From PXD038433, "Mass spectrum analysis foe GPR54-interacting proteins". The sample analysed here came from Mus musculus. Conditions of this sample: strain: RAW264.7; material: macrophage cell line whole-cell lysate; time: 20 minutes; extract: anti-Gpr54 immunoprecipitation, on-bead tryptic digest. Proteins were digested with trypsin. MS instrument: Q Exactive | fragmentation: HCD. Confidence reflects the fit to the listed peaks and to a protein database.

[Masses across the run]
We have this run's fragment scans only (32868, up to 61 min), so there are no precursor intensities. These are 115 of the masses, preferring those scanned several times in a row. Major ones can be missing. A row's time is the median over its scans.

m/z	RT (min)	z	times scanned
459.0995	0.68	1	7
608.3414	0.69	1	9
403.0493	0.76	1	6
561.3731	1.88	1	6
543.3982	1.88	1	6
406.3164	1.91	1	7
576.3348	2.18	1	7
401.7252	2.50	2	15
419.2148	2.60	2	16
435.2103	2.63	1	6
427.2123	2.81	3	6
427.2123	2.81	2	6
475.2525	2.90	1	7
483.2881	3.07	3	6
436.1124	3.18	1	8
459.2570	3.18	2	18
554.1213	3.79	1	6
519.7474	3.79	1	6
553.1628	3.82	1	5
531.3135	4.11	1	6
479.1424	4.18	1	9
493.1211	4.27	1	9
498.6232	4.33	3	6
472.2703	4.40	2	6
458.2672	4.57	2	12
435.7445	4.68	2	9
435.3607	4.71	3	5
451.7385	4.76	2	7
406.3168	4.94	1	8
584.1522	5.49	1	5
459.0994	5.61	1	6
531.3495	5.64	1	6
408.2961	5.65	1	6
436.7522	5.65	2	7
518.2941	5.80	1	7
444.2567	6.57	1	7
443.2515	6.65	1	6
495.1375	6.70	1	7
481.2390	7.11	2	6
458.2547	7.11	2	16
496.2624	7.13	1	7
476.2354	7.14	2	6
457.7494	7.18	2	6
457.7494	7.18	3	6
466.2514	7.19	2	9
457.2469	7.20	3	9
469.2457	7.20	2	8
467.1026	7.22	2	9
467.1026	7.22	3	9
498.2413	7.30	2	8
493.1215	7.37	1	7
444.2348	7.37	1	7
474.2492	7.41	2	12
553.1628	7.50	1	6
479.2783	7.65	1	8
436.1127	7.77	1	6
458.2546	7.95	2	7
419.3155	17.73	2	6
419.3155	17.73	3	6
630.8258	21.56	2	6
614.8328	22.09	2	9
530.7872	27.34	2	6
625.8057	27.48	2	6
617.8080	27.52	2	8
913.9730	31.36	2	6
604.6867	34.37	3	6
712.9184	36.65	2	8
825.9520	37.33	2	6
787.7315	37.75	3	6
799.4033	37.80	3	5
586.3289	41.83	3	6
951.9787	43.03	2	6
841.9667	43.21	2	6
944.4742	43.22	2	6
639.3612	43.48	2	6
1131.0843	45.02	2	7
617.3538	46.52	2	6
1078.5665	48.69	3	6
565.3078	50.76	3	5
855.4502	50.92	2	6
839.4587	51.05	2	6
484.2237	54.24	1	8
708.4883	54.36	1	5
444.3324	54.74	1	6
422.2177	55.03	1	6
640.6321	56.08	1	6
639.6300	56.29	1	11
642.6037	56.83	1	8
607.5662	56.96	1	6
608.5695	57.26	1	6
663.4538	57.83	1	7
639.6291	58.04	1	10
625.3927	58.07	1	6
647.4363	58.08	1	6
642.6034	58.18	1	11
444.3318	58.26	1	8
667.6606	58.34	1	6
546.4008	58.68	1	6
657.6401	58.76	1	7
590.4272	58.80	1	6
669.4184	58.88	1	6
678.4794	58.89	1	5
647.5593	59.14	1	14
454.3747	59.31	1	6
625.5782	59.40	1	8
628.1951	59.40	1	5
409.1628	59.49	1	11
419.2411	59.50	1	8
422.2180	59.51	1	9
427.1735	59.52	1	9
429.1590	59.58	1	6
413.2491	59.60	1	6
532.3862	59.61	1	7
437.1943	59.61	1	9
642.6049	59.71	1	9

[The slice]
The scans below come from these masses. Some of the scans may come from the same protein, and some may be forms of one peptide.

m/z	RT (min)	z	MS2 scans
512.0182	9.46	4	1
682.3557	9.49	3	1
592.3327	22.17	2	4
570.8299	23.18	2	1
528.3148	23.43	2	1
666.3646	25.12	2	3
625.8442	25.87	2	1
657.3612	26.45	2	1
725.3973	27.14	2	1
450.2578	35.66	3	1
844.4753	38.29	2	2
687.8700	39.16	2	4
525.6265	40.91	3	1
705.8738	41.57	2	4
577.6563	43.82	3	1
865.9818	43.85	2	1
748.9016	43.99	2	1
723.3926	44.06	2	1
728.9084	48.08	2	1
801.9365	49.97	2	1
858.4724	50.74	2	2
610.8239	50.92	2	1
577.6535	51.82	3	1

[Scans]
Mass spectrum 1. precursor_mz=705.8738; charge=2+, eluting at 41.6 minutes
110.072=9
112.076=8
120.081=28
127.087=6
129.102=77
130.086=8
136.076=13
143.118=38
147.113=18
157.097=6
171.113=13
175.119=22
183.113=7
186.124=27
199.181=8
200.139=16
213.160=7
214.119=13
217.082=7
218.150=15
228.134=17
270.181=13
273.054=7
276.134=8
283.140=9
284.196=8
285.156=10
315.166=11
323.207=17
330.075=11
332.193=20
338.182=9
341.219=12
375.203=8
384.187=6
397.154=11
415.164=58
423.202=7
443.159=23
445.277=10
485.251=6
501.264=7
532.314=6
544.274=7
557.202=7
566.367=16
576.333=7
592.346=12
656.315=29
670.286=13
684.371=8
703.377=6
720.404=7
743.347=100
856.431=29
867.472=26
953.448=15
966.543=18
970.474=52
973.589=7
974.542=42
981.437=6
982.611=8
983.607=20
Proposed peptide: [Carbamyl]-TDGKVFQFLNAK
Estimated probability: 0.70
Runners-up: TDGK[Carbamyl]VFQFLNAK (prob. 0.15)
Protein: Large ribosomal subunit protein eL24 (Rpl24, Q8BP67)
Labelled peaks for the leading candidate: y(1)-H2O = 129.102 | imm(F) = 120.081 | y(7) = 867.472 | y(3) = 332.193 | y(1) = 147.113 | y(8) = 966.543 | y(2)-H2O = 200.139 | y(2) = 218.150 | y(5) = 592.346 | y(3)-NH3 = 315.166 | y(4) = 445.277 | y(1)-NH3 = 130.086 | y(6) = 720.404 | y(10)++ = 576.333 | b(5) = 544.274 | y(6)-NH3 = 703.377

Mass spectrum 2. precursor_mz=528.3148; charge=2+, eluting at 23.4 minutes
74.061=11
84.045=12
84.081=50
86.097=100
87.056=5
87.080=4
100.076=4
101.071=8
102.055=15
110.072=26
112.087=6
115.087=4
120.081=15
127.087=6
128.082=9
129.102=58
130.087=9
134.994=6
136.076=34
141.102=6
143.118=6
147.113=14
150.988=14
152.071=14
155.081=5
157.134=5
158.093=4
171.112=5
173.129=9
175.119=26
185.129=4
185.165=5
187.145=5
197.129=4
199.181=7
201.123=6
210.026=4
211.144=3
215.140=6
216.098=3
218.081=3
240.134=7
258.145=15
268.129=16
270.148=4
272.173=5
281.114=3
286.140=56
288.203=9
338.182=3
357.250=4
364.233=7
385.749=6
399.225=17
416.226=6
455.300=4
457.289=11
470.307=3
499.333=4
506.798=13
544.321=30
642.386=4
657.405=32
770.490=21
Proposed peptide: [Formyl]-GTVLLSGPRK
Estimated probability: 0.85
Runners-up: none
Protein: Large ribosomal subunit protein eL18 (Rpl18, P35980)
Labelled peaks: imm(L/I) = 86.097 | y(1)-H2O = 129.102 | b(3) = 286.140 | imm(K-NH3) = 84.081 | y(6) = 657.405 | y(5) = 544.321 | y(7) = 770.490 | b(4) = 399.225 | b(3)-H2O = 268.129 | a(3) = 258.145 | y(1) = 147.113 | y(4) = 457.289 | imm(T) = 74.061 | y(1)-NH3 = 130.087 | int TV-CO = 173.129 | int TV = 201.123 | imm(R-NH3) = 112.087 | int GP-CO = 127.087 | y(7)++ = 385.749 | int GP = 155.081

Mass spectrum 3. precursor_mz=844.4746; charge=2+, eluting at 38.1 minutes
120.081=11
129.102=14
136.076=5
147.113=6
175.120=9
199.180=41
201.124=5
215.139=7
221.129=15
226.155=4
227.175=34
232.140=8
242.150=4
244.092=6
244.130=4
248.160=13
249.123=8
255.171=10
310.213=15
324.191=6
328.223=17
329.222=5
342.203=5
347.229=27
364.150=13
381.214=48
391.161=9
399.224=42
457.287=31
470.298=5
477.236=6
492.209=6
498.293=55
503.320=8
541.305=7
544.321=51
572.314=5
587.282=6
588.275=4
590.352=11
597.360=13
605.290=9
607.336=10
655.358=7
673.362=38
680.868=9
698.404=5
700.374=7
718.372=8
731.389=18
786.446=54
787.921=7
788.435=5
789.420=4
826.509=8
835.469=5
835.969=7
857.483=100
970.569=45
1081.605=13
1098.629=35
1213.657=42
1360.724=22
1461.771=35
Proposed peptide: ILTFDQLALESPKGR
Estimated probability: 0.99
Runners-up: none
Protein: Large ribosomal subunit protein eL18 (Rpl18, P35980)
Labelled peaks: y(8) = 857.483 | y(7) = 786.446 | y(5) = 544.321 | y(9) = 970.569 | y(11) = 1213.657 | a(2) = 199.180 | y(6) = 673.362 | y(13) = 1461.771 | y(10) = 1098.629 | b(2) = 227.175 | y(4) = 457.287 | y(12) = 1360.724 | y(13)++ = 731.389 | b(3) = 328.223 | b(3)-H2O = 310.213 | int TF-CO = 221.129 | y(10)-NH3 = 1081.605 | int TFD = 364.150 | imm(F) = 120.081 | y(11)++ = 607.336 | y(1) = 175.120 | int FDQ = 391.161 | y(12)++ = 680.868 | int TF = 249.123 | b(6) = 718.372 | y(2) = 232.140 | int LT = 215.139 | y(10)-NH3++ = 541.305 | y(6)-H2O = 655.358 | precursor-H2O++ isotope = 835.969 | b(6)-H2O = 700.374 | int DQ = 244.092 | int TFDQ = 492.209 | int LTFD = 477.236 | precursor-H2O++ = 835.469 | b(5)-H2O = 572.314 | int PK = 226.155 | int QL = 242.150

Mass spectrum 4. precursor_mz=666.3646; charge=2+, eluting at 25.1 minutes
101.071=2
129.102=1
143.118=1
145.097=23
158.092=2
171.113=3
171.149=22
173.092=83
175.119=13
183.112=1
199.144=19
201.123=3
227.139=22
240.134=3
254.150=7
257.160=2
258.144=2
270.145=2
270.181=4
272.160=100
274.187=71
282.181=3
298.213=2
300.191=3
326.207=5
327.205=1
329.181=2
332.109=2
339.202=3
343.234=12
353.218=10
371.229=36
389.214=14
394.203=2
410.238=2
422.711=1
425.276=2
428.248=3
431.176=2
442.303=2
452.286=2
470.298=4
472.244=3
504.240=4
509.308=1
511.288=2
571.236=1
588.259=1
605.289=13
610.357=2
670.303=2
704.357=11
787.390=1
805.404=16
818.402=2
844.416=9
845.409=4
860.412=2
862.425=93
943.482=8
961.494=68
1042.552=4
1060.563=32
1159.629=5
Proposed peptide: TAVVVGTVTDDVR
Estimated probability: 0.99
Runners-up: none
Protein: Large ribosomal subunit protein eL18 (Rpl18, P35980)
Labelled peaks: b(3) = 272.160 | y(8) = 862.425 | b(2) = 173.092 | y(2) = 274.187 | y(9) = 961.494 | b(4) = 371.229 | y(10) = 1060.563 | a(2) = 145.097 | int VV-CO = 171.149 | int VV = 199.144 | y(7) = 805.404 | y(3) = 389.214 | y(1) = 175.119 | y(5) = 605.289 | a(4) = 343.234 | y(6) = 704.357 | b(4)-H2O = 353.218 | y(8)-H2O = 844.416 | y(9)-H2O = 943.482 | b(3)-H2O = 254.150 | y(11) = 1159.629 | y(4) = 504.240 | int AVV = 270.181 | y(10)-H2O = 1042.552 | b(5) = 470.298 | int AV = 171.113 | int TV = 201.123 | int VGT-H2O = 240.134 | y(9)-H2O++ = 472.244 | b(5)-H2O = 452.286 | y(2)-NH3 = 257.160 | int TDD = 332.109 | int VGT = 258.144 | b(7)-H2O = 610.357 | a(5) = 442.303 | int VVV = 298.213 | int VTDD = 431.176 | y(7)-H2O++ = 394.203 | y(1)-NH3 = 158.092 | int AV-CO = 143.118 | int TV-H2O = 183.112 | y(7)-H2O = 787.390 | y(8)-H2O++ = 422.711 | y(5)-NH3 = 588.259 | b(6)-H2O = 509.308

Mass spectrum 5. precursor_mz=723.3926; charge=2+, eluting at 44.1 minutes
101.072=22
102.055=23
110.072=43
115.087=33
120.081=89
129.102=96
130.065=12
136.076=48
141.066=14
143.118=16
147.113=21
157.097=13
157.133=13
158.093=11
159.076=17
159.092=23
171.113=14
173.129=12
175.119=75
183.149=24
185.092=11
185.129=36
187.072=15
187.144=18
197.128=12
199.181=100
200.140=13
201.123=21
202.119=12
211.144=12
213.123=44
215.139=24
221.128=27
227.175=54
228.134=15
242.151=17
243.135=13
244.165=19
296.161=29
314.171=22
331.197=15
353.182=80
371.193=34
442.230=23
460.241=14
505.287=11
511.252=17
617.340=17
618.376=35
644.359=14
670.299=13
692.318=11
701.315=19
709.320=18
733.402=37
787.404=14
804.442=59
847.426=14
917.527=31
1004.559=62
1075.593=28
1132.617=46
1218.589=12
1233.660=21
Proposed peptide: [Formyl]-AITGASLADIMAKR
Estimated probability: 0.85
Runners-up: none
Protein: Large ribosomal subunit protein eL24 (Rpl24, Q8BP67)
Labelled peaks: b(4)-H2O = 353.182 | y(1) = 175.119 | y(9) = 1004.559 | y(7) = 804.442 | y(11) = 1132.617 | b(2) = 213.123 | y(6) = 733.402 | a(2) = 185.129 | y(5) = 618.376 | b(4) = 371.193 | y(8) = 917.527 | b(3)-H2O = 296.161 | y(10) = 1075.593 | int IT = 215.139 | b(5) = 442.230 | b(3) = 314.171 | y(12) = 1233.660 | int SL = 201.123 | int IT-CO = 187.144 | int TG = 159.076 | y(12)++ = 617.340 | b(6)-H2O = 511.252 | int AD = 187.072 | int TG-H2O = 141.066 | int AK = 200.140 | int SL-CO = 173.129 | int IT-H2O = 197.128 | y(4) = 505.287 | y(1)-NH3 = 158.093

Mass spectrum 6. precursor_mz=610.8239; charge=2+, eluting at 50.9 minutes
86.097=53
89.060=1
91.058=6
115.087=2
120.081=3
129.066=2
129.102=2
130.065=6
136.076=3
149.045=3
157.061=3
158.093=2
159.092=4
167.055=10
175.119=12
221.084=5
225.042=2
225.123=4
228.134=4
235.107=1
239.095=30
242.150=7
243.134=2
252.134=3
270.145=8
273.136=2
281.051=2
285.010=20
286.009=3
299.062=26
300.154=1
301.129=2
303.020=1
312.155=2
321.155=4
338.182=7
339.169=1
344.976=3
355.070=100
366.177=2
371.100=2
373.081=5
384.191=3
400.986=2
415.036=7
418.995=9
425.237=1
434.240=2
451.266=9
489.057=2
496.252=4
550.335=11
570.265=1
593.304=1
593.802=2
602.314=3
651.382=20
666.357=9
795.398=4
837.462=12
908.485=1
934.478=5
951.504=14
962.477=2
Proposed peptide: [Formyl]-QINWTVLYR
Estimated probability: 0.90
Runners-up: none
Protein: Large ribosomal subunit protein eL24 (Rpl24, Q8BP67)
Labelled peaks: imm(L/I) = 86.097 | y(5) = 651.382 | y(7) = 951.504 | y(6) = 837.462 | y(1) = 175.119 | y(4) = 550.335 | y(3) = 451.266 | b(2) = 270.145 | y(2) = 338.182 | a(2) = 242.150 | y(7)-NH3 = 934.478 | imm(W) = 159.092 | y(2)-NH3 = 321.155 | precursor-NH3++ = 602.314 | b(1) = 157.061 | b(3) = 384.191 | b(2)-H2O = 252.134 | imm(Y) = 136.076 | b(3)-H2O = 366.177 | a(1) = 129.066 | y(3)-NH3 = 434.240 | y(1)-NH3 = 158.093 | b(4) = 570.265

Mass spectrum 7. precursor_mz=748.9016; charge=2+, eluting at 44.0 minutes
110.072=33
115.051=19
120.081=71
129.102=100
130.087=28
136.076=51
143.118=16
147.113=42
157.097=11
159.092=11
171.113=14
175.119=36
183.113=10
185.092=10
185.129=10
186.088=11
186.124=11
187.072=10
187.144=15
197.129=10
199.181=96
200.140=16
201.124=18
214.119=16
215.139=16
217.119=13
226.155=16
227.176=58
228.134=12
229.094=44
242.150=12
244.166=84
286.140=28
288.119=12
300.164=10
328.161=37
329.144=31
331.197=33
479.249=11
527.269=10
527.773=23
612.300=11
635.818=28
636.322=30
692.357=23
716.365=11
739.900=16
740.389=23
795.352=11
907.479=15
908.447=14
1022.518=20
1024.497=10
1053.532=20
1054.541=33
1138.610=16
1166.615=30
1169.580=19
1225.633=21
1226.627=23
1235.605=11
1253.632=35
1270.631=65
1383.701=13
Relative to scan 3, this peptide measures about 191.15 Da lighter. Recurring here: that scan's b(2). Shifted by that mass, divided by the ion's charge: scan 3's y(10) to 907.479 (y(8) here), y(11) to 1022.518 (y(9) here), y(12) to 1169.580 (y(10) here), y(13) to 1270.631 (y(11) here), y(13)++ to 635.818 (y(11)++ here).
Proposed peptide: ILTFDQLALESPK plus a sodium ion in place of a proton (+21.982 Da), site not determined
Estimated probability: 0.90
Runners-up: none
Protein: Large ribosomal subunit protein eL18 (Rpl18, P35980)
Labelled peaks: y(1)-H2O = 129.102 | a(2) = 199.181 | y(2) = 244.166 | imm(F) = 120.081 | y(11) = 1270.631 | b(2) = 227.176 | y(1) = 147.113 | b(11) = 1253.632 | y(3) = 331.197 | b(10) = 1166.615 | y(11)++ isotope = 636.322 | y(11)++ = 635.818 | y(1)-NH3 = 130.087 | y(12)++ = 692.357 | precursor-NH3++ = 740.389 | y(9) = 1022.518 | y(10) = 1169.580 | y(2)-H2O = 226.155 | precursor-H2O++ = 739.900 | int LT = 215.139 | a(10) = 1138.610 | int LT-CO = 187.144 | y(8) = 907.479 | y(12) = 1383.701 | int QL = 242.150 | int SP-CO = 157.097 | b(11)-H2O = 1235.605 | int LT-H2O = 197.129 | int LA = 185.129 | int SP = 185.092

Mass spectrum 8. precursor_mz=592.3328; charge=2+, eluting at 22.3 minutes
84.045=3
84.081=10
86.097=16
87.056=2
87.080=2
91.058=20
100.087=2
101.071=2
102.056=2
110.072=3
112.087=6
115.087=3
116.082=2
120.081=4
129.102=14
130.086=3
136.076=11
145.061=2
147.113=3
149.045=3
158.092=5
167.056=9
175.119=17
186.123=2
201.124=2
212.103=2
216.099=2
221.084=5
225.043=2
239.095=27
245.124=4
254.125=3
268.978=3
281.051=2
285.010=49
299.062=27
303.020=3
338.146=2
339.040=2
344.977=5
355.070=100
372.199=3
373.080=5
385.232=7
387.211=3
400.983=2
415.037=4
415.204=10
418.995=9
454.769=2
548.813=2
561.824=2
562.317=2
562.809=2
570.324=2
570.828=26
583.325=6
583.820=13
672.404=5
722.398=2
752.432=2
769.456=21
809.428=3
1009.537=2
Proposed peptide: [Carbamyl]-TNRPPLSLSR
Estimated probability: 0.70
Runners-up: none
Protein: Large ribosomal subunit protein eL18 (Rpl18, P35980), if the peptide is right
Labelled peaks: y(7) = 769.456 | y(1) = 175.119 | imm(L/I) = 86.097 | precursor-NH3++ = 583.820 | b(3) = 415.204 | y(7)++ = 385.232 | imm(R-NH3) = 112.087 | precursor-H2O++ = 583.325 | y(1)-NH3 = 158.092 | y(6) = 672.404 | y(2)-NH3 = 245.124 | b(7) = 809.428 | a(3) = 387.211 | imm(N) = 87.056 | y(7)-NH3 = 752.432 | b(1) = 145.061 | b(6) = 722.398 | y(8)-NH3++ = 454.769 | b(9) = 1009.537

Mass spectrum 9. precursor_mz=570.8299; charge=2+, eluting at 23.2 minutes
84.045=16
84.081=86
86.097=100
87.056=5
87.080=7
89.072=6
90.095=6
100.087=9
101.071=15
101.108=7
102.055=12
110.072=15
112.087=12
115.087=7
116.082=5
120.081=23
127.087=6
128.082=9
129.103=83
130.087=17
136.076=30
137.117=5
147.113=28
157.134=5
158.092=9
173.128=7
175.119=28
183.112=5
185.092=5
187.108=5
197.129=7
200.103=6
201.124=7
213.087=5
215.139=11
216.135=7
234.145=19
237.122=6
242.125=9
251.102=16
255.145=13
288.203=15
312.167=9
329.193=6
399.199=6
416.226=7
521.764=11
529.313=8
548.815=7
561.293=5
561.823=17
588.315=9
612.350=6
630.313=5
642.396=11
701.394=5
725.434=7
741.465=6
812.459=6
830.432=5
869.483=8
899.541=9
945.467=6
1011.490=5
Proposed peptide: [Formyl]-GRGTVLLSGPR
Estimated probability: 0.70
Runners-up: none
Protein: Large ribosomal subunit protein eL18 (Rpl18, P35980), if the peptide is right
Labelled peaks: imm(L/I) = 86.097 | y(1) = 175.119 | precursor-H2O++ = 561.823 | y(2)-NH3 = 255.145 | imm(R-NH3) = 112.087 | y(6) = 642.396 | y(3)-NH3 = 312.167 | b(2) = 242.125 | y(9) = 899.541 | y(1)-NH3 = 158.092 | y(5) = 529.313 | b(9) = 869.483 | b(7) = 725.434 | y(4) = 416.226 | b(8) = 812.459 | b(6) = 612.350 | y(4)-NH3 = 399.199 | y(7) = 741.465 | y(3) = 329.193

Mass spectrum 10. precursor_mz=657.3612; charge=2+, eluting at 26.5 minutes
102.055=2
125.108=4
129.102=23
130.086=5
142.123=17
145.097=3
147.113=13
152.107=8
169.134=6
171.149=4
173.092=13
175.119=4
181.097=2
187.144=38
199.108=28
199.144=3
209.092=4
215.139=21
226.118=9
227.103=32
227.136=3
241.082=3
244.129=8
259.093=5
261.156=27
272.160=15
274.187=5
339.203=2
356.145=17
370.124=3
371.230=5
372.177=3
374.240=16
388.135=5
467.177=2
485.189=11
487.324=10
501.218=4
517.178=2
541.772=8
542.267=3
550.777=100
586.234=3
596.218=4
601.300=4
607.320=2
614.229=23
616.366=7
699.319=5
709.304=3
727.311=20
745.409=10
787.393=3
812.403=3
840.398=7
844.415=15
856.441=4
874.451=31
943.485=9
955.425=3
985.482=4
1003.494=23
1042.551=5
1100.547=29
Proposed peptide: TAVVVGTVTD[Dehydrated]DVR
Estimated probability: 0.15
Runners-up: TAVVVGTVTDD[Dehydrated]VR (prob. 0.15); TAVVVGT[Dehydrated]VTDDVR (prob. 0.05); TAVVVGTVT[Dehydrated]DDVR (prob. 0.05)
Protein: Large ribosomal subunit protein eL18 (Rpl18, P35980), if the peptide is right
Labelled peaks for the leading candidate: b(3) = 272.160 | y(8) = 844.415 | b(2) = 173.092 | y(9) = 943.485 | y(2) = 274.187 | b(4) = 371.230 | y(10) = 1042.551 | y(1) = 175.119 | a(2) = 145.097 | y(7) = 787.393

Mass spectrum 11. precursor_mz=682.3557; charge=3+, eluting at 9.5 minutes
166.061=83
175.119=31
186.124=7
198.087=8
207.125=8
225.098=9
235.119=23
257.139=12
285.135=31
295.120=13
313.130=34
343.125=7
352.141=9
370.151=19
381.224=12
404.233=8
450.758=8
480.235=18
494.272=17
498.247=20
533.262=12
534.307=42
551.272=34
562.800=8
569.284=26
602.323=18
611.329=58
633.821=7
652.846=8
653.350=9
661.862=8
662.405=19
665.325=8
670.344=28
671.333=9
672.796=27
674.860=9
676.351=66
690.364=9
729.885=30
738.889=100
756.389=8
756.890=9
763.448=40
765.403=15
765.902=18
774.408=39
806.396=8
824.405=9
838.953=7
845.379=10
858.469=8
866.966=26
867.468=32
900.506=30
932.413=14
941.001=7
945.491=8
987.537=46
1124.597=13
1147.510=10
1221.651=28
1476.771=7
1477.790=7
Proposed peptide: [Formyl]-HFGKAPGTPHSHTKPYVR
Estimated probability: 0.90
Runners-up: none
Protein: Large ribosomal subunit protein eL18 (Rpl18, P35980)
Labelled peaks: y(13)++ = 738.889 | b(1) = 166.061 | precursor-H2O+++ = 676.351 | y(10)++ = 611.329 | y(8) = 987.537 | y(4) = 534.307 | y(6) = 763.448 | y(14)++ = 774.408 | b(5)-H2O = 551.272 | b(2) = 313.130 | y(16)++ isotope = 867.468 | a(2) = 285.135 | y(1) = 175.119 | y(13)-H2O++ = 729.885 | y(7) = 900.506 | y(10) = 1221.651 | y(16)++ = 866.966 | b(5) = 569.284 | int PH = 235.119 | b(4) = 498.247 | y(5) = 662.405 | b(3) = 370.151 | b(4)-H2O = 480.235 | y(10)-H2O++ = 602.323 | y(14)-NH3++ = 765.902 | y(8)++ = 494.272 | y(14)-H2O++ = 765.403 | b(2)-H2O = 295.120 | y(9) = 1124.597 | y(11)-H2O++ isotope = 653.350 | b(8) = 824.405 | b(3)-H2O = 352.141 | int HS = 225.098 | y(12)++ = 690.364 | y(11)-H2O++ = 652.846 | y(7)++ = 450.758 | y(9)++ = 562.800 | b(8)-H2O = 806.396 | int FGKA = 404.233 | int PH-CO = 207.125 | y(13) = 1476.771 | int GK = 186.124

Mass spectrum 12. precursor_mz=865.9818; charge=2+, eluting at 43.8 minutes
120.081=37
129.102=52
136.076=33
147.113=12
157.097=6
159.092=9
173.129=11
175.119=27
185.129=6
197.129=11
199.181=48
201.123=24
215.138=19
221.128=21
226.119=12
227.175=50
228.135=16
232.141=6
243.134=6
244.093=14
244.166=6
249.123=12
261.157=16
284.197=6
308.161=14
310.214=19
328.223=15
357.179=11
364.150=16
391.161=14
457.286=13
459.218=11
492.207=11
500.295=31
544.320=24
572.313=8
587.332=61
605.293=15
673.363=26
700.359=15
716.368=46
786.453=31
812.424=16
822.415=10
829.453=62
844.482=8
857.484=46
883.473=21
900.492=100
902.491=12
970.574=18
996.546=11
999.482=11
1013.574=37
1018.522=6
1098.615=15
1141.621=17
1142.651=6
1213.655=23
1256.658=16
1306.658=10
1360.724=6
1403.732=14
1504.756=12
Relative to scan 3, this peptide measures about 43.01 Da heavier. Recurring here: scan 3's b(2), b(3), y(1) and y(2). Moved by the same mass: that scan's y(4) to 500.295, y(5) to 587.332, y(6) to 716.368, y(7) to 829.453, y(8) to 900.492.
Proposed peptide: ILTFDQLALESPK[Carbamyl]GR
Estimated probability: 0.90
Runners-up: none
Protein: Large ribosomal subunit protein eL18 (Rpl18, P35980)
Labelled peaks: y(8) = 900.492 | y(7) = 829.453 | y(5) = 587.332 | b(2) = 227.175 | a(2) = 199.181 | y(6) = 716.368 | imm(F) = 120.081 | y(9) = 1013.574 | y(4) = 500.295 | y(1) = 175.119 | b(11)-H2O = 1213.655 | y(8)-NH3 = 883.473 | int TF-CO = 221.128 | int LT = 215.138 | b(3)-H2O = 310.214 | y(11) = 1256.658 | int TFD = 364.150 | y(7)-NH3 = 812.424 | b(3) = 328.223 | y(12) = 1403.732 | int DQ = 244.093 | int FDQ = 391.161 | b(4)-H2O = 457.286 | int TF = 249.123 | b(8) = 902.491 | int TFDQ = 492.207 | int LT-H2O = 197.129 | int DQL = 357.179 | y(9)-NH3 = 996.546 | b(5)-H2O = 572.313 | y(2) = 232.141 | int LA = 185.129 | int LE = 243.134

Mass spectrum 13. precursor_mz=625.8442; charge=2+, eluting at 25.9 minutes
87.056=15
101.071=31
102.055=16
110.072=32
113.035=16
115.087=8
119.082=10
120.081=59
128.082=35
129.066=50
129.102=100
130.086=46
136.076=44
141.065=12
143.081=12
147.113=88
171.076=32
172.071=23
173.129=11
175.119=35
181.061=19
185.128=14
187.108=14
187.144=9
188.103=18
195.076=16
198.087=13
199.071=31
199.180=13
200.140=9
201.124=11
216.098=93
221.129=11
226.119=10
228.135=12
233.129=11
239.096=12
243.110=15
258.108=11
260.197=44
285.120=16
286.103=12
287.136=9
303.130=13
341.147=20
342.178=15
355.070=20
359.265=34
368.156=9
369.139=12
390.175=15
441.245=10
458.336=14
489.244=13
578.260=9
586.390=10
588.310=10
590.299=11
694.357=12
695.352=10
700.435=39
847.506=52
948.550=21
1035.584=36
Proposed peptide: TNSTFNQVVLK
Estimated probability: 0.99
Runners-up: none
Protein: Large ribosomal subunit protein eL18 (Rpl18, P35980)
Labelled peaks: y(1)-H2O = 129.102 | b(2) = 216.098 | y(1) = 147.113 | imm(F) = 120.081 | y(7) = 847.506 | y(1)-NH3 = 130.086 | y(2) = 260.197 | y(6) = 700.435 | y(9) = 1035.584 | y(3) = 359.265 | imm(Q) = 101.071 | b(2)-NH3 = 199.071 | y(8) = 948.550 | a(2) = 188.103 | b(3)-H2O = 285.120 | int FNQ = 390.175 | imm(N) = 87.056 | int NQ = 243.110 | int NQV = 342.178 | y(4) = 458.336 | b(2)-H2O = 198.087 | b(3) = 303.130 | int FNQV = 489.244 | b(3)-NH3 = 286.103 | int QV = 228.135 | int NQVV = 441.245 | y(5) = 586.390 | int QV-CO = 200.140

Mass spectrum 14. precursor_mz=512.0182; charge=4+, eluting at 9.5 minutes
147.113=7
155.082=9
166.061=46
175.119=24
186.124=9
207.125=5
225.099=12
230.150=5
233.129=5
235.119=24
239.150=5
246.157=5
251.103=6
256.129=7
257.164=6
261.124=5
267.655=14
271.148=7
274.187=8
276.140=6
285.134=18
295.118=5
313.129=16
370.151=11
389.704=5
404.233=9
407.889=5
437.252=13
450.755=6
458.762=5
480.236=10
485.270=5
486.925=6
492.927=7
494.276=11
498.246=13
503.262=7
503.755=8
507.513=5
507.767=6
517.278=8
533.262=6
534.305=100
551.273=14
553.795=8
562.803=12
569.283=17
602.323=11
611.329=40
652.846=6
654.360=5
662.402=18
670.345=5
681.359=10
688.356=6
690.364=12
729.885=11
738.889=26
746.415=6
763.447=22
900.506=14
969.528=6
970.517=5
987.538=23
The same neutral mass as scan 11, at another charge and at about the same time. The peaks in common include scan 11's y(7), y(7)++, y(8), y(8)++, y(9)++, y(10)++, y(12)++ and y(13)++.
Proposed peptide: [Formyl]-HFGKAPGTPHSHTKPYVR
Estimated probability: 0.85
Runners-up: none
Protein: Large ribosomal subunit protein eL18 (Rpl18, P35980)
Labelled peaks: y(4) = 534.305 | b(1) = 166.061 | y(10)++ = 611.329 | y(13)++ = 738.889 | y(1) = 175.119 | int PH = 235.119 | y(8) = 987.538 | y(6) = 763.447 | y(5) = 662.402 | a(2) = 285.134 | b(5) = 569.283 | b(2) = 313.129 | y(4)++ = 267.655 | b(5)-H2O = 551.273 | y(7) = 900.506 | b(4) = 498.246 | y(3) = 437.252 | y(9)++ = 562.803 | int HS = 225.099 | y(12)++ = 690.364 | b(3) = 370.151 | y(8)++ = 494.276 | y(13)-H2O++ = 729.885 | y(10)-H2O++ = 602.323 | y(12)-H2O++ = 681.359 | b(4)-H2O = 480.236 | int FGKA = 404.233 | int PG = 155.082 | int GK = 186.124 | y(2) = 274.187 | y(4)-NH3 = 517.278 | y(9)-H2O++ = 553.795 | y(13)+++ = 492.927 | int PGT = 256.129 | b(5)-H2O++ = 276.140 | precursor-H2O++++ isotope = 507.767 | int PHSHTK = 688.356 | y(6)-NH3 = 746.415 | y(2)-NH3 = 257.164 | y(11)-H2O++ = 652.846 | y(7)++ = 450.755 | y(8)-H2O = 969.528 | int PY-CO = 233.129 | b(2)-H2O = 295.118 | y(8)-NH3 = 970.517 | int PY = 261.124 | y(8)-H2O++ = 485.270 | int TK = 230.150 | precursor-H2O++++ = 507.513 | y(10)+++ = 407.889 | int PH-CO = 207.125

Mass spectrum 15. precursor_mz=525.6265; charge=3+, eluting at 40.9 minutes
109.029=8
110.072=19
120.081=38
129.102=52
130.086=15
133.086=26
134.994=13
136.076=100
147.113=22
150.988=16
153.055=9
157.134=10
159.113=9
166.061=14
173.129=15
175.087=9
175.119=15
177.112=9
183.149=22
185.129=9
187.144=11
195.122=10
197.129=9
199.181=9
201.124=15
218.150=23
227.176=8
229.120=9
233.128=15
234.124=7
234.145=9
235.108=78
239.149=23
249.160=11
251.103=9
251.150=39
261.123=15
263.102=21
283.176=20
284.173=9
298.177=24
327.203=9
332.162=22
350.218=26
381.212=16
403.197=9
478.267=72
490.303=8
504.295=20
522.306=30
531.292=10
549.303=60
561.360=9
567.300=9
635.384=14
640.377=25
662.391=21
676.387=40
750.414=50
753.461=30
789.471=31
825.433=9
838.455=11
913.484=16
Proposed peptide: LHVTALDYLAPYAK
Estimated probability: 0.99
Runners-up: none
Protein: 60S ribosome subunit biogenesis protein NIP7 homolog (Nip7, Q9CXK8)
Labelled peaks: imm(Y) = 136.076 | int YA = 235.108 | y(4) = 478.267 | y(5) = 549.303 | y(1)-H2O = 129.102 | b(7) = 750.414 | b(2) = 251.150 | b(5) = 522.306 | b(3) = 350.218 | y(2) = 218.150 | int APY = 332.162 | y(1) = 147.113 | y(6) = 662.391 | b(5)-H2O = 504.295 | imm(H) = 110.072 | b(8) = 913.484 | y(3) = 381.212 | int PY-CO = 233.128 | int PY = 261.123 | y(2)-NH3 = 201.124 | y(1)-NH3 = 130.086 | b(6) = 635.384 | int AL-CO = 157.134 | int APYA = 403.197 | int AL = 185.129 | int LD = 229.120

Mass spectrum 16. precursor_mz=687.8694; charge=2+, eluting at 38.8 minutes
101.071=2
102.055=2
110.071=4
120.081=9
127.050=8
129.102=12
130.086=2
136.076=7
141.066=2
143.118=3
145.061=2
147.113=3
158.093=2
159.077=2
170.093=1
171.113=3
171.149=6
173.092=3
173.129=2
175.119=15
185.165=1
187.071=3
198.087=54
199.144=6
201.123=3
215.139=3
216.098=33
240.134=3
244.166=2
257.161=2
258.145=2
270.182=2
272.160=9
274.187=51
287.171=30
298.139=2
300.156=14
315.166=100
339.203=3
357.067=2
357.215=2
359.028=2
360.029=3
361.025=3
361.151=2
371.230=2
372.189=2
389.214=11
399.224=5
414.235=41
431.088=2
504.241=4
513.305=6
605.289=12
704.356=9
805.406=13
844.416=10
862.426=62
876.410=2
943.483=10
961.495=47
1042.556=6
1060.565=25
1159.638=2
Compared with scan 4, the neutral mass is about 43.01 Da heavier. The peaks in common include that scan's y(4), y(5), y(6), y(7), y(8), y(9), y(10) and y(11). Moved by the same mass: scan 4's b(2) to 216.098, b(3) to 315.166, b(4) to 414.235, b(5) to 513.305.
Proposed peptide: [Carbamyl]-TAVVVGTVTDDVR
Estimated probability: 0.90
Runners-up: none
Protein: Large ribosomal subunit protein eL18 (Rpl18, P35980)
Labelled peaks: b(3) = 315.166 | y(8) = 862.426 | b(2)-H2O = 198.087 | y(2) = 274.187 | y(9) = 961.495 | b(4) = 414.235 | b(2) = 216.098 | a(3) = 287.171 | y(10) = 1060.565 | y(1) = 175.119 | y(7) = 805.406 | y(5) = 605.289 | y(3) = 389.214 | y(9)-H2O = 943.483 | y(8)-H2O = 844.416 | y(6) = 704.356 | int VV-CO = 171.149 | y(10)-H2O = 1042.556 | b(5) = 513.305 | int VV = 199.144 | y(4) = 504.241 | int AV-CO = 143.118 | int AV = 171.113 | int TV = 201.123 | int VGT-H2O = 240.134 | int GT = 159.077 | int GT-H2O = 141.066 | y(2)-NH3 = 257.161 | b(1) = 145.061 | int AVV = 270.182 | y(1)-NH3 = 158.093 | int TV-CO = 173.129 | int VGT = 258.145 | y(3)-NH3 = 372.189 | int VVGT = 357.215 | y(11) = 1159.638

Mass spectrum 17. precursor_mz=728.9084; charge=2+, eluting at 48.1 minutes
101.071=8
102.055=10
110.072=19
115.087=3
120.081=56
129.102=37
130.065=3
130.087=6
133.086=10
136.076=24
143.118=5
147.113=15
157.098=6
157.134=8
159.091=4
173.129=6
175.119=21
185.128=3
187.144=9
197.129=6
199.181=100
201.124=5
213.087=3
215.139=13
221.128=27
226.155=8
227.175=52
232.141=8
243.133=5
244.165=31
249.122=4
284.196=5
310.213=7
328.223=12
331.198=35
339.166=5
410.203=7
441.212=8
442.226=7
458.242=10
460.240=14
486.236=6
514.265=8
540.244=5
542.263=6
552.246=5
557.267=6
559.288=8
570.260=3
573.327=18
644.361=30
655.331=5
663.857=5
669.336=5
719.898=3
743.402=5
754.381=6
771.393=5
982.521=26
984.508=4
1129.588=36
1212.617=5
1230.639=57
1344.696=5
Against scan 7, this peptide measures about 39.99 Da lighter. The peaks in common include that scan's b(2), y(1), y(2) and y(3). Shifted by that mass: scan 7's y(9) to 982.521, y(10) to 1129.588, y(11) to 1230.639.
Proposed peptide: ILTFD[Dehydrated]QLALESPK
Estimated probability: 0.85
Runners-up: none
Protein: Large ribosomal subunit protein eL18 (Rpl18, P35980)
Labelled peaks: a(2) = 199.181 | y(11) = 1230.639 | imm(F) = 120.081 | b(2) = 227.175 | y(1)-H2O = 129.102 | y(10) = 1129.588 | y(3) = 331.198 | y(2) = 244.165 | y(6) = 644.361 | int TF-CO = 221.128 | y(9) = 982.521 | y(5) = 573.327 | y(1) = 147.113 | y(4) = 460.240 | int LT = 215.139 | b(3) = 328.223 | imm(E) = 102.055 | int LT-CO = 187.144 | y(2)-H2O = 226.155 | imm(Q) = 101.071 | int LA-CO = 157.134 | y(4)-H2O = 442.226 | int D[Dehydrated]QLA = 410.203 | b(3)-H2O = 310.213 | int LT-H2O = 197.129 | y(1)-NH3 = 130.087 | int FD[Dehydrated]QL = 486.236 | y(12)-NH3++ = 663.857 | int D[Dehydrated]QL = 339.166 | y(11)-H2O = 1212.617 | int LE = 243.133 | int TF = 249.122 | precursor-H2O++ = 719.898 | int LA = 185.128

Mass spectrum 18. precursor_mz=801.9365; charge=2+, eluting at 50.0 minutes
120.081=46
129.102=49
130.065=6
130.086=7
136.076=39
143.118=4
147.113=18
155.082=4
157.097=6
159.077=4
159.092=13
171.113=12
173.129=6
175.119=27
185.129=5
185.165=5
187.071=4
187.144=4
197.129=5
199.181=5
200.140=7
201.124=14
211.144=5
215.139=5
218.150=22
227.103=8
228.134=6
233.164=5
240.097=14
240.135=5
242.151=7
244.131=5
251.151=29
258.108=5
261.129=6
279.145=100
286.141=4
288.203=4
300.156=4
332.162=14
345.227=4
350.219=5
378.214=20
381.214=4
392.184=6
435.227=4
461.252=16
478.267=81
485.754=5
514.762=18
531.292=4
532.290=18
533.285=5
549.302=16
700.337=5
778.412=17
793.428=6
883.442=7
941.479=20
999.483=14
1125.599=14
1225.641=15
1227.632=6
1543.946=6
Compared with scan 15, this peptide measures about 28.00 Da heavier. The peaks in common include scan 15's y(1), y(2), y(3), y(4) and y(5). Shifted by that mass: that scan's b(2) to 279.145, b(3) to 378.214, b(7) to 778.412, b(8) to 941.479.
Proposed peptide: [Formyl]-LHVTALDYLAPYAK
Estimated probability: 0.90
Runners-up: none
Protein: 60S ribosome subunit biogenesis protein NIP7 homolog (Nip7, Q9CXK8)
Labelled peaks: b(2) = 279.145 | y(4) = 478.267 | y(1)-H2O = 129.102 | imm(Y) = 136.076 | a(2) = 251.151 | y(2) = 218.150 | b(3) = 378.214 | b(8) = 941.479 | y(1) = 147.113 | b(5)-H2O = 532.290 | b(7) = 778.412 | b(4)-H2O = 461.252 | y(5) = 549.302 | y(11) = 1225.641 | b(10) = 1125.599 | int APY = 332.162 | y(2)-NH3 = 201.124 | y(2)-H2O = 200.140 | y(1)-NH3 = 130.086 | int LDY = 392.184 | a(3) = 350.219 | int AL = 185.129 | y(3) = 381.214 | int ALD = 300.156

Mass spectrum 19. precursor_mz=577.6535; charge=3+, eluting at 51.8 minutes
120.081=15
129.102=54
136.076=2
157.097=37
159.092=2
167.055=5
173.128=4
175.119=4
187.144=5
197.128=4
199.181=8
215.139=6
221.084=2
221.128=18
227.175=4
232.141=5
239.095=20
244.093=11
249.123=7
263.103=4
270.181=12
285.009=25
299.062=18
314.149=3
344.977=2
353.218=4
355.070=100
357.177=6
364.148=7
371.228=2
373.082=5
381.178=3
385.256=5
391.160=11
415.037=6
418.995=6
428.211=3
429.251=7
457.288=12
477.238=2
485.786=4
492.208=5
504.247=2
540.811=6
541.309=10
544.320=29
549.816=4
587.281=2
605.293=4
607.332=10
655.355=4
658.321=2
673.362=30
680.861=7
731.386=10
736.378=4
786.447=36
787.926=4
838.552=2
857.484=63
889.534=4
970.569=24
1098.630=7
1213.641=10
Relative to scan 3, the neutral mass is about 43.00 Da heavier. Recurring here: scan 3's y(7), y(8), y(9), y(10), y(11), y(11)++, y(12)++ and y(13)++. Shifted by that mass: that scan's b(2) to 270.181, b(3) to 371.228.
Proposed peptide: [Carbamyl]-ILTFDQLALESPKGR
Estimated probability: 0.85
Runners-up: none
Protein: Large ribosomal subunit protein eL18 (Rpl18, P35980)
Labelled peaks: y(8) = 857.484 | a(1) = 129.102 | b(1) = 157.097 | y(7) = 786.447 | y(6) = 673.362 | y(5) = 544.320 | y(9) = 970.569 | int TF-CO = 221.128 | imm(F) = 120.081 | b(2) = 270.181 | y(4) = 457.288 | int FDQ = 391.160 | int DQ = 244.093 | y(13)++ = 731.386 | y(11)++ = 607.332 | y(10)-NH3++ = 541.309 | y(11) = 1213.641 | int TF = 249.123 | y(10) = 1098.630 | y(12)++ = 680.861 | int TFD = 364.148 | y(10)-H2O++ = 540.811 | int DQL = 357.177 | int LT = 215.139 | y(2) = 232.141 | int TFDQ = 492.208 | int LT-CO = 187.144 | y(6)-H2O = 655.355 | y(9)++ = 485.786 | int FD = 263.103 | y(14)++ = 787.926 | y(1) = 175.119 | y(10)++ = 549.816 | int LT-H2O = 197.128 | b(3)-H2O = 353.218 | int DQLA = 428.211 | b(3) = 371.228 | int FDQL = 504.247

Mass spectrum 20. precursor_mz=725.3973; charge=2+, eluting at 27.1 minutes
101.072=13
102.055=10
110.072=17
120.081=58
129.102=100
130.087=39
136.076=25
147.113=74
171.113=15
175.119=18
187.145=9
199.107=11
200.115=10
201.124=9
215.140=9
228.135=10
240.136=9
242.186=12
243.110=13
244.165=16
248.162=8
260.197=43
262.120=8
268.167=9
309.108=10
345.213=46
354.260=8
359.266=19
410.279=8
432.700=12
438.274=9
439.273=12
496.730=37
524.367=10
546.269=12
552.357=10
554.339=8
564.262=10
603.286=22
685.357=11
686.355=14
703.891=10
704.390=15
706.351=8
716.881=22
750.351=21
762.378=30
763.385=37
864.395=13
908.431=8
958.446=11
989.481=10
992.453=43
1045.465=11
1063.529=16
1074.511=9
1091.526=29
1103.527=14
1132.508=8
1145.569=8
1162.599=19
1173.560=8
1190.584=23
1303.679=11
Compared with scan 13, this peptide measures about 199.11 Da heavier. Shared peaks include that scan's y(1), y(2) and y(3).
Proposed peptide: [Carbamyl]-RTNSTFNQVVLK
Estimated probability: 0.65
Runners-up: none
Protein: Large ribosomal subunit protein eL18 (Rpl18, P35980), if the peptide is right
Labelled peaks: y(1)-H2O = 129.102 | y(1) = 147.113 | imm(F) = 120.081 | y(2) = 260.197 | b(8) = 992.453 | y(1)-NH3 = 130.087 | b(8)++ = 496.730 | b(9) = 1091.526 | b(10) = 1190.584 | precursor-NH3++ = 716.881 | b(5) = 603.286 | b(6) = 750.351 | y(3) = 359.266 | a(10) = 1162.599 | a(9) = 1063.529 | imm(Q) = 101.072 | b(7) = 864.395 | int NQ = 243.110 | b(9)++ = 546.269 | b(7)++ = 432.700 | y(2)-H2O = 242.186 | b(11) = 1303.679 | b(1) = 200.115 | int QV = 228.135 | b(9)-NH3 = 1074.511 | int FN = 262.120 | b(10)-NH3 = 1173.560

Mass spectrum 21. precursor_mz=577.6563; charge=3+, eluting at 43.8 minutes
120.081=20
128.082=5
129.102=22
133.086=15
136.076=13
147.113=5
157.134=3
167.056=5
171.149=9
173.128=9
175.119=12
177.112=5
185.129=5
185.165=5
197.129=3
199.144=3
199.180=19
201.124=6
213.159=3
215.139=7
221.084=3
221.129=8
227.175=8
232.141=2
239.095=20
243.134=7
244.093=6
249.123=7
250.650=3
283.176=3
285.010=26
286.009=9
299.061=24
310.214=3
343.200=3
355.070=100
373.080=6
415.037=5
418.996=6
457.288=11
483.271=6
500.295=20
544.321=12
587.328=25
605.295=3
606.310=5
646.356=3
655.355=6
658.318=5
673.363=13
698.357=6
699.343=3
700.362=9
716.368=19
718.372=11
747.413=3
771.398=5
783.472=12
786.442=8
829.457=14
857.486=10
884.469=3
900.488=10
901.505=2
Same neutral mass as scan 12, in a different charge state and at about the same time. Shared peaks include scan 12's b(2), y(1), y(2), y(4), y(5), y(6), y(7) and y(8).
Proposed peptide: ILTFDQLALESPK[Carbamyl]GR
Estimated probability: 0.90
Runners-up: none
Protein: Large ribosomal subunit protein eL18 (Rpl18, P35980)
Labelled peaks: y(5) = 587.328 | imm(F) = 120.081 | y(4) = 500.295 | y(6) = 716.368 | a(2) = 199.180 | y(7) = 829.457 | y(1) = 175.119 | b(4)-H2O = 457.288 | b(6) = 718.372 | y(8) = 900.488 | b(6)-H2O = 700.362 | b(2) = 227.175 | y(4)-NH3 = 483.271 | y(6)-H2O = 698.357 | y(4)++ = 250.650 | b(3)-H2O = 310.214 | y(6)-NH3 = 699.343 | y(2) = 232.141

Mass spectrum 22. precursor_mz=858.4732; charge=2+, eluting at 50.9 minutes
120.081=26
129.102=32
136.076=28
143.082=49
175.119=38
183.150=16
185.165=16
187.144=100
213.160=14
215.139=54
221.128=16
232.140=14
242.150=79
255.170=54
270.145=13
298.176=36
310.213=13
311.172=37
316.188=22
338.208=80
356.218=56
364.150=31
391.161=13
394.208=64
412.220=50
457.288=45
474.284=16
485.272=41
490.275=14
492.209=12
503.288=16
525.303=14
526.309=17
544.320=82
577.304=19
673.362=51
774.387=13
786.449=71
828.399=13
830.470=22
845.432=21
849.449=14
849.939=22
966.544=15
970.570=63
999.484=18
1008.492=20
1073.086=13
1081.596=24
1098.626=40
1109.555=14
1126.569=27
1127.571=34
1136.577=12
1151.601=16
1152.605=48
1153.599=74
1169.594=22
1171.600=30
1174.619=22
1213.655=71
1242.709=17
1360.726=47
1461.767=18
Compared with scan 3, the neutral mass is about 28.00 Da heavier. Recurring here: scan 3's y(5), y(6), y(7), y(9), y(10), y(11), y(12) and y(13). Moved by the same mass: that scan's b(2) to 255.170, b(3) to 356.218.
Proposed peptide: [Formyl]-ILTFDQLALESPKGR
Estimated probability: 0.90
Runners-up: none
Protein: Large ribosomal subunit protein eL18 (Rpl18, P35980)
Labelled peaks: int LT-CO = 187.144 | y(5) = 544.320 | b(3)-H2O = 338.208 | int QL = 242.150 | y(11) = 1213.655 | y(7) = 786.449 | y(9) = 970.570 | b(3) = 356.218 | b(2) = 255.170 | int LT = 215.139 | y(6) = 673.362 | y(12) = 1360.726 | y(4) = 457.288 | b(4)-H2O = 485.272 | y(10) = 1098.626 | y(1) = 175.119 | int TFD = 364.150 | imm(F) = 120.081 | y(10)-NH3 = 1081.596 | y(13) = 1461.767 | y(5)-H2O = 526.309 | b(4) = 503.288 | y(2) = 232.140 | int FDQ = 391.161 | int TFDQ = 492.209

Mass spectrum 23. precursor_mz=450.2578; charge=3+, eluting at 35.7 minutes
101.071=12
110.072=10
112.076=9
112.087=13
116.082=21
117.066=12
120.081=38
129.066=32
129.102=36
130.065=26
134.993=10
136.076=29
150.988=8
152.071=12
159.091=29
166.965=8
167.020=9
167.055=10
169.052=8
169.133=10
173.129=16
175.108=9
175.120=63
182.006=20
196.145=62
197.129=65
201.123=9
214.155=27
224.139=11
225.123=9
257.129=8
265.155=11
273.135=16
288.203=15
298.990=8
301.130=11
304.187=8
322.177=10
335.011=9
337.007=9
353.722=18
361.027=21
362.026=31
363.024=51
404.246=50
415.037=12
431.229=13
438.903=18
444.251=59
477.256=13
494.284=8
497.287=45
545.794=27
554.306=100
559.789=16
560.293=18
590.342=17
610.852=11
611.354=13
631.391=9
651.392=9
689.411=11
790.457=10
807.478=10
Proposed peptide: QINWTVLYRR
Estimated probability: 0.99
Runners-up: none
Protein: Large ribosomal subunit protein eL24 (Rpl24, Q8BP67)
Labelled peaks: y(8)++ = 554.306 | y(1) = 175.120 | precursor-H2O+++ = 444.251 | y(6)++ = 404.246 | y(7)++ = 497.287 | imm(Y) = 136.076 | imm(W) = 159.091 | y(8)-NH3++ = 545.794 | a(2) = 214.155 | y(5)++ = 353.722 | y(4)-NH3 = 590.342 | int NW-CO = 273.135 | int TV-CO = 173.129 | imm(R-NH3) = 112.087 | y(9)++ isotope = 611.354 | y(3)-NH3 = 477.256 | a(1) = 101.071 | y(9)++ = 610.852 | b(2)-H2O = 224.139 | int NW = 301.130 | y(5)-NH3 = 689.411 | y(6) = 807.478 | y(6)-NH3 = 790.457 | int TV = 201.123 | b(2)-NH3 = 225.123 | y(3) = 494.284 | y(4)++ = 304.187

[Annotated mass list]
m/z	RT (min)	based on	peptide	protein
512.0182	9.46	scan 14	[Formyl]-HFGKAPGTPHSHTKPYVR	Rpl18
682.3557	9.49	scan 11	[Formyl]-HFGKAPGTPHSHTKPYVR	Rpl18
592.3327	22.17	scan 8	[Carbamyl]-TNRPPLSLSR (uncertain)	Rpl18, if the peptide is right
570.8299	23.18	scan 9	[Formyl]-GRGTVLLSGPR (uncertain)	Rpl18, if the peptide is right
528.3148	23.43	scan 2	[Formyl]-GTVLLSGPRK	Rpl18
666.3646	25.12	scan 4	TAVVVGTVTDDVR	Rpl18
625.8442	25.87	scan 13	TNSTFNQVVLK	Rpl18
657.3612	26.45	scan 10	TAVVVGTVTD[Dehydrated]DVR (only a guess)	Rpl18, if the peptide is right
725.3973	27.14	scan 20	[Carbamyl]-RTNSTFNQVVLK (uncertain)	Rpl18, if the peptide is right
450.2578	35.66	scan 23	QINWTVLYRR	Rpl24
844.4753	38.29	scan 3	ILTFDQLALESPKGR	Rpl18
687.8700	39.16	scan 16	[Carbamyl]-TAVVVGTVTDDVR	Rpl18
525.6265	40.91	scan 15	LHVTALDYLAPYAK	Nip7
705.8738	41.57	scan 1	[Carbamyl]-TDGKVFQFLNAK (site uncertain)	Rpl24
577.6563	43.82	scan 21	ILTFDQLALESPK[Carbamyl]GR	Rpl18
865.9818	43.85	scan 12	ILTFDQLALESPK[Carbamyl]GR	Rpl18
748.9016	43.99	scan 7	ILTFDQLALESPK, carrying a sodium ion in place of a proton (+21.982 Da) at an undetermined site	Rpl18
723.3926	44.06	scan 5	[Formyl]-AITGASLADIMAKR	Rpl24
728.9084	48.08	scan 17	ILTFD[Dehydrated]QLALESPK	Rpl18
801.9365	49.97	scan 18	[Formyl]-LHVTALDYLAPYAK	Nip7
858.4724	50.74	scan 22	[Formyl]-ILTFDQLALESPKGR	Rpl18
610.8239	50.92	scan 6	[Formyl]-QINWTVLYR	Rpl24
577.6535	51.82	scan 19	[Carbamyl]-ILTFDQLALESPKGR	Rpl18

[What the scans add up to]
- Scans 1, 5, 6 and 23: 4 peptides of Large ribosomal subunit protein eL24 (Rpl24, Q8BP67). These scans cover residues 24-35, 48-57 and 81-94 of its 157 residues.
- Scans 2, 3, 4, 7, 11, 12, 13, 14, 16, 17, 19, 21 and 22: 6 peptides of Large ribosomal subunit protein eL18 (Rpl18, P35980). These scans cover residues 39-49, 79-91, 120-144 and 151-168 of its 188 residues. Scans 8, 9, 10 and 20 may belong here too.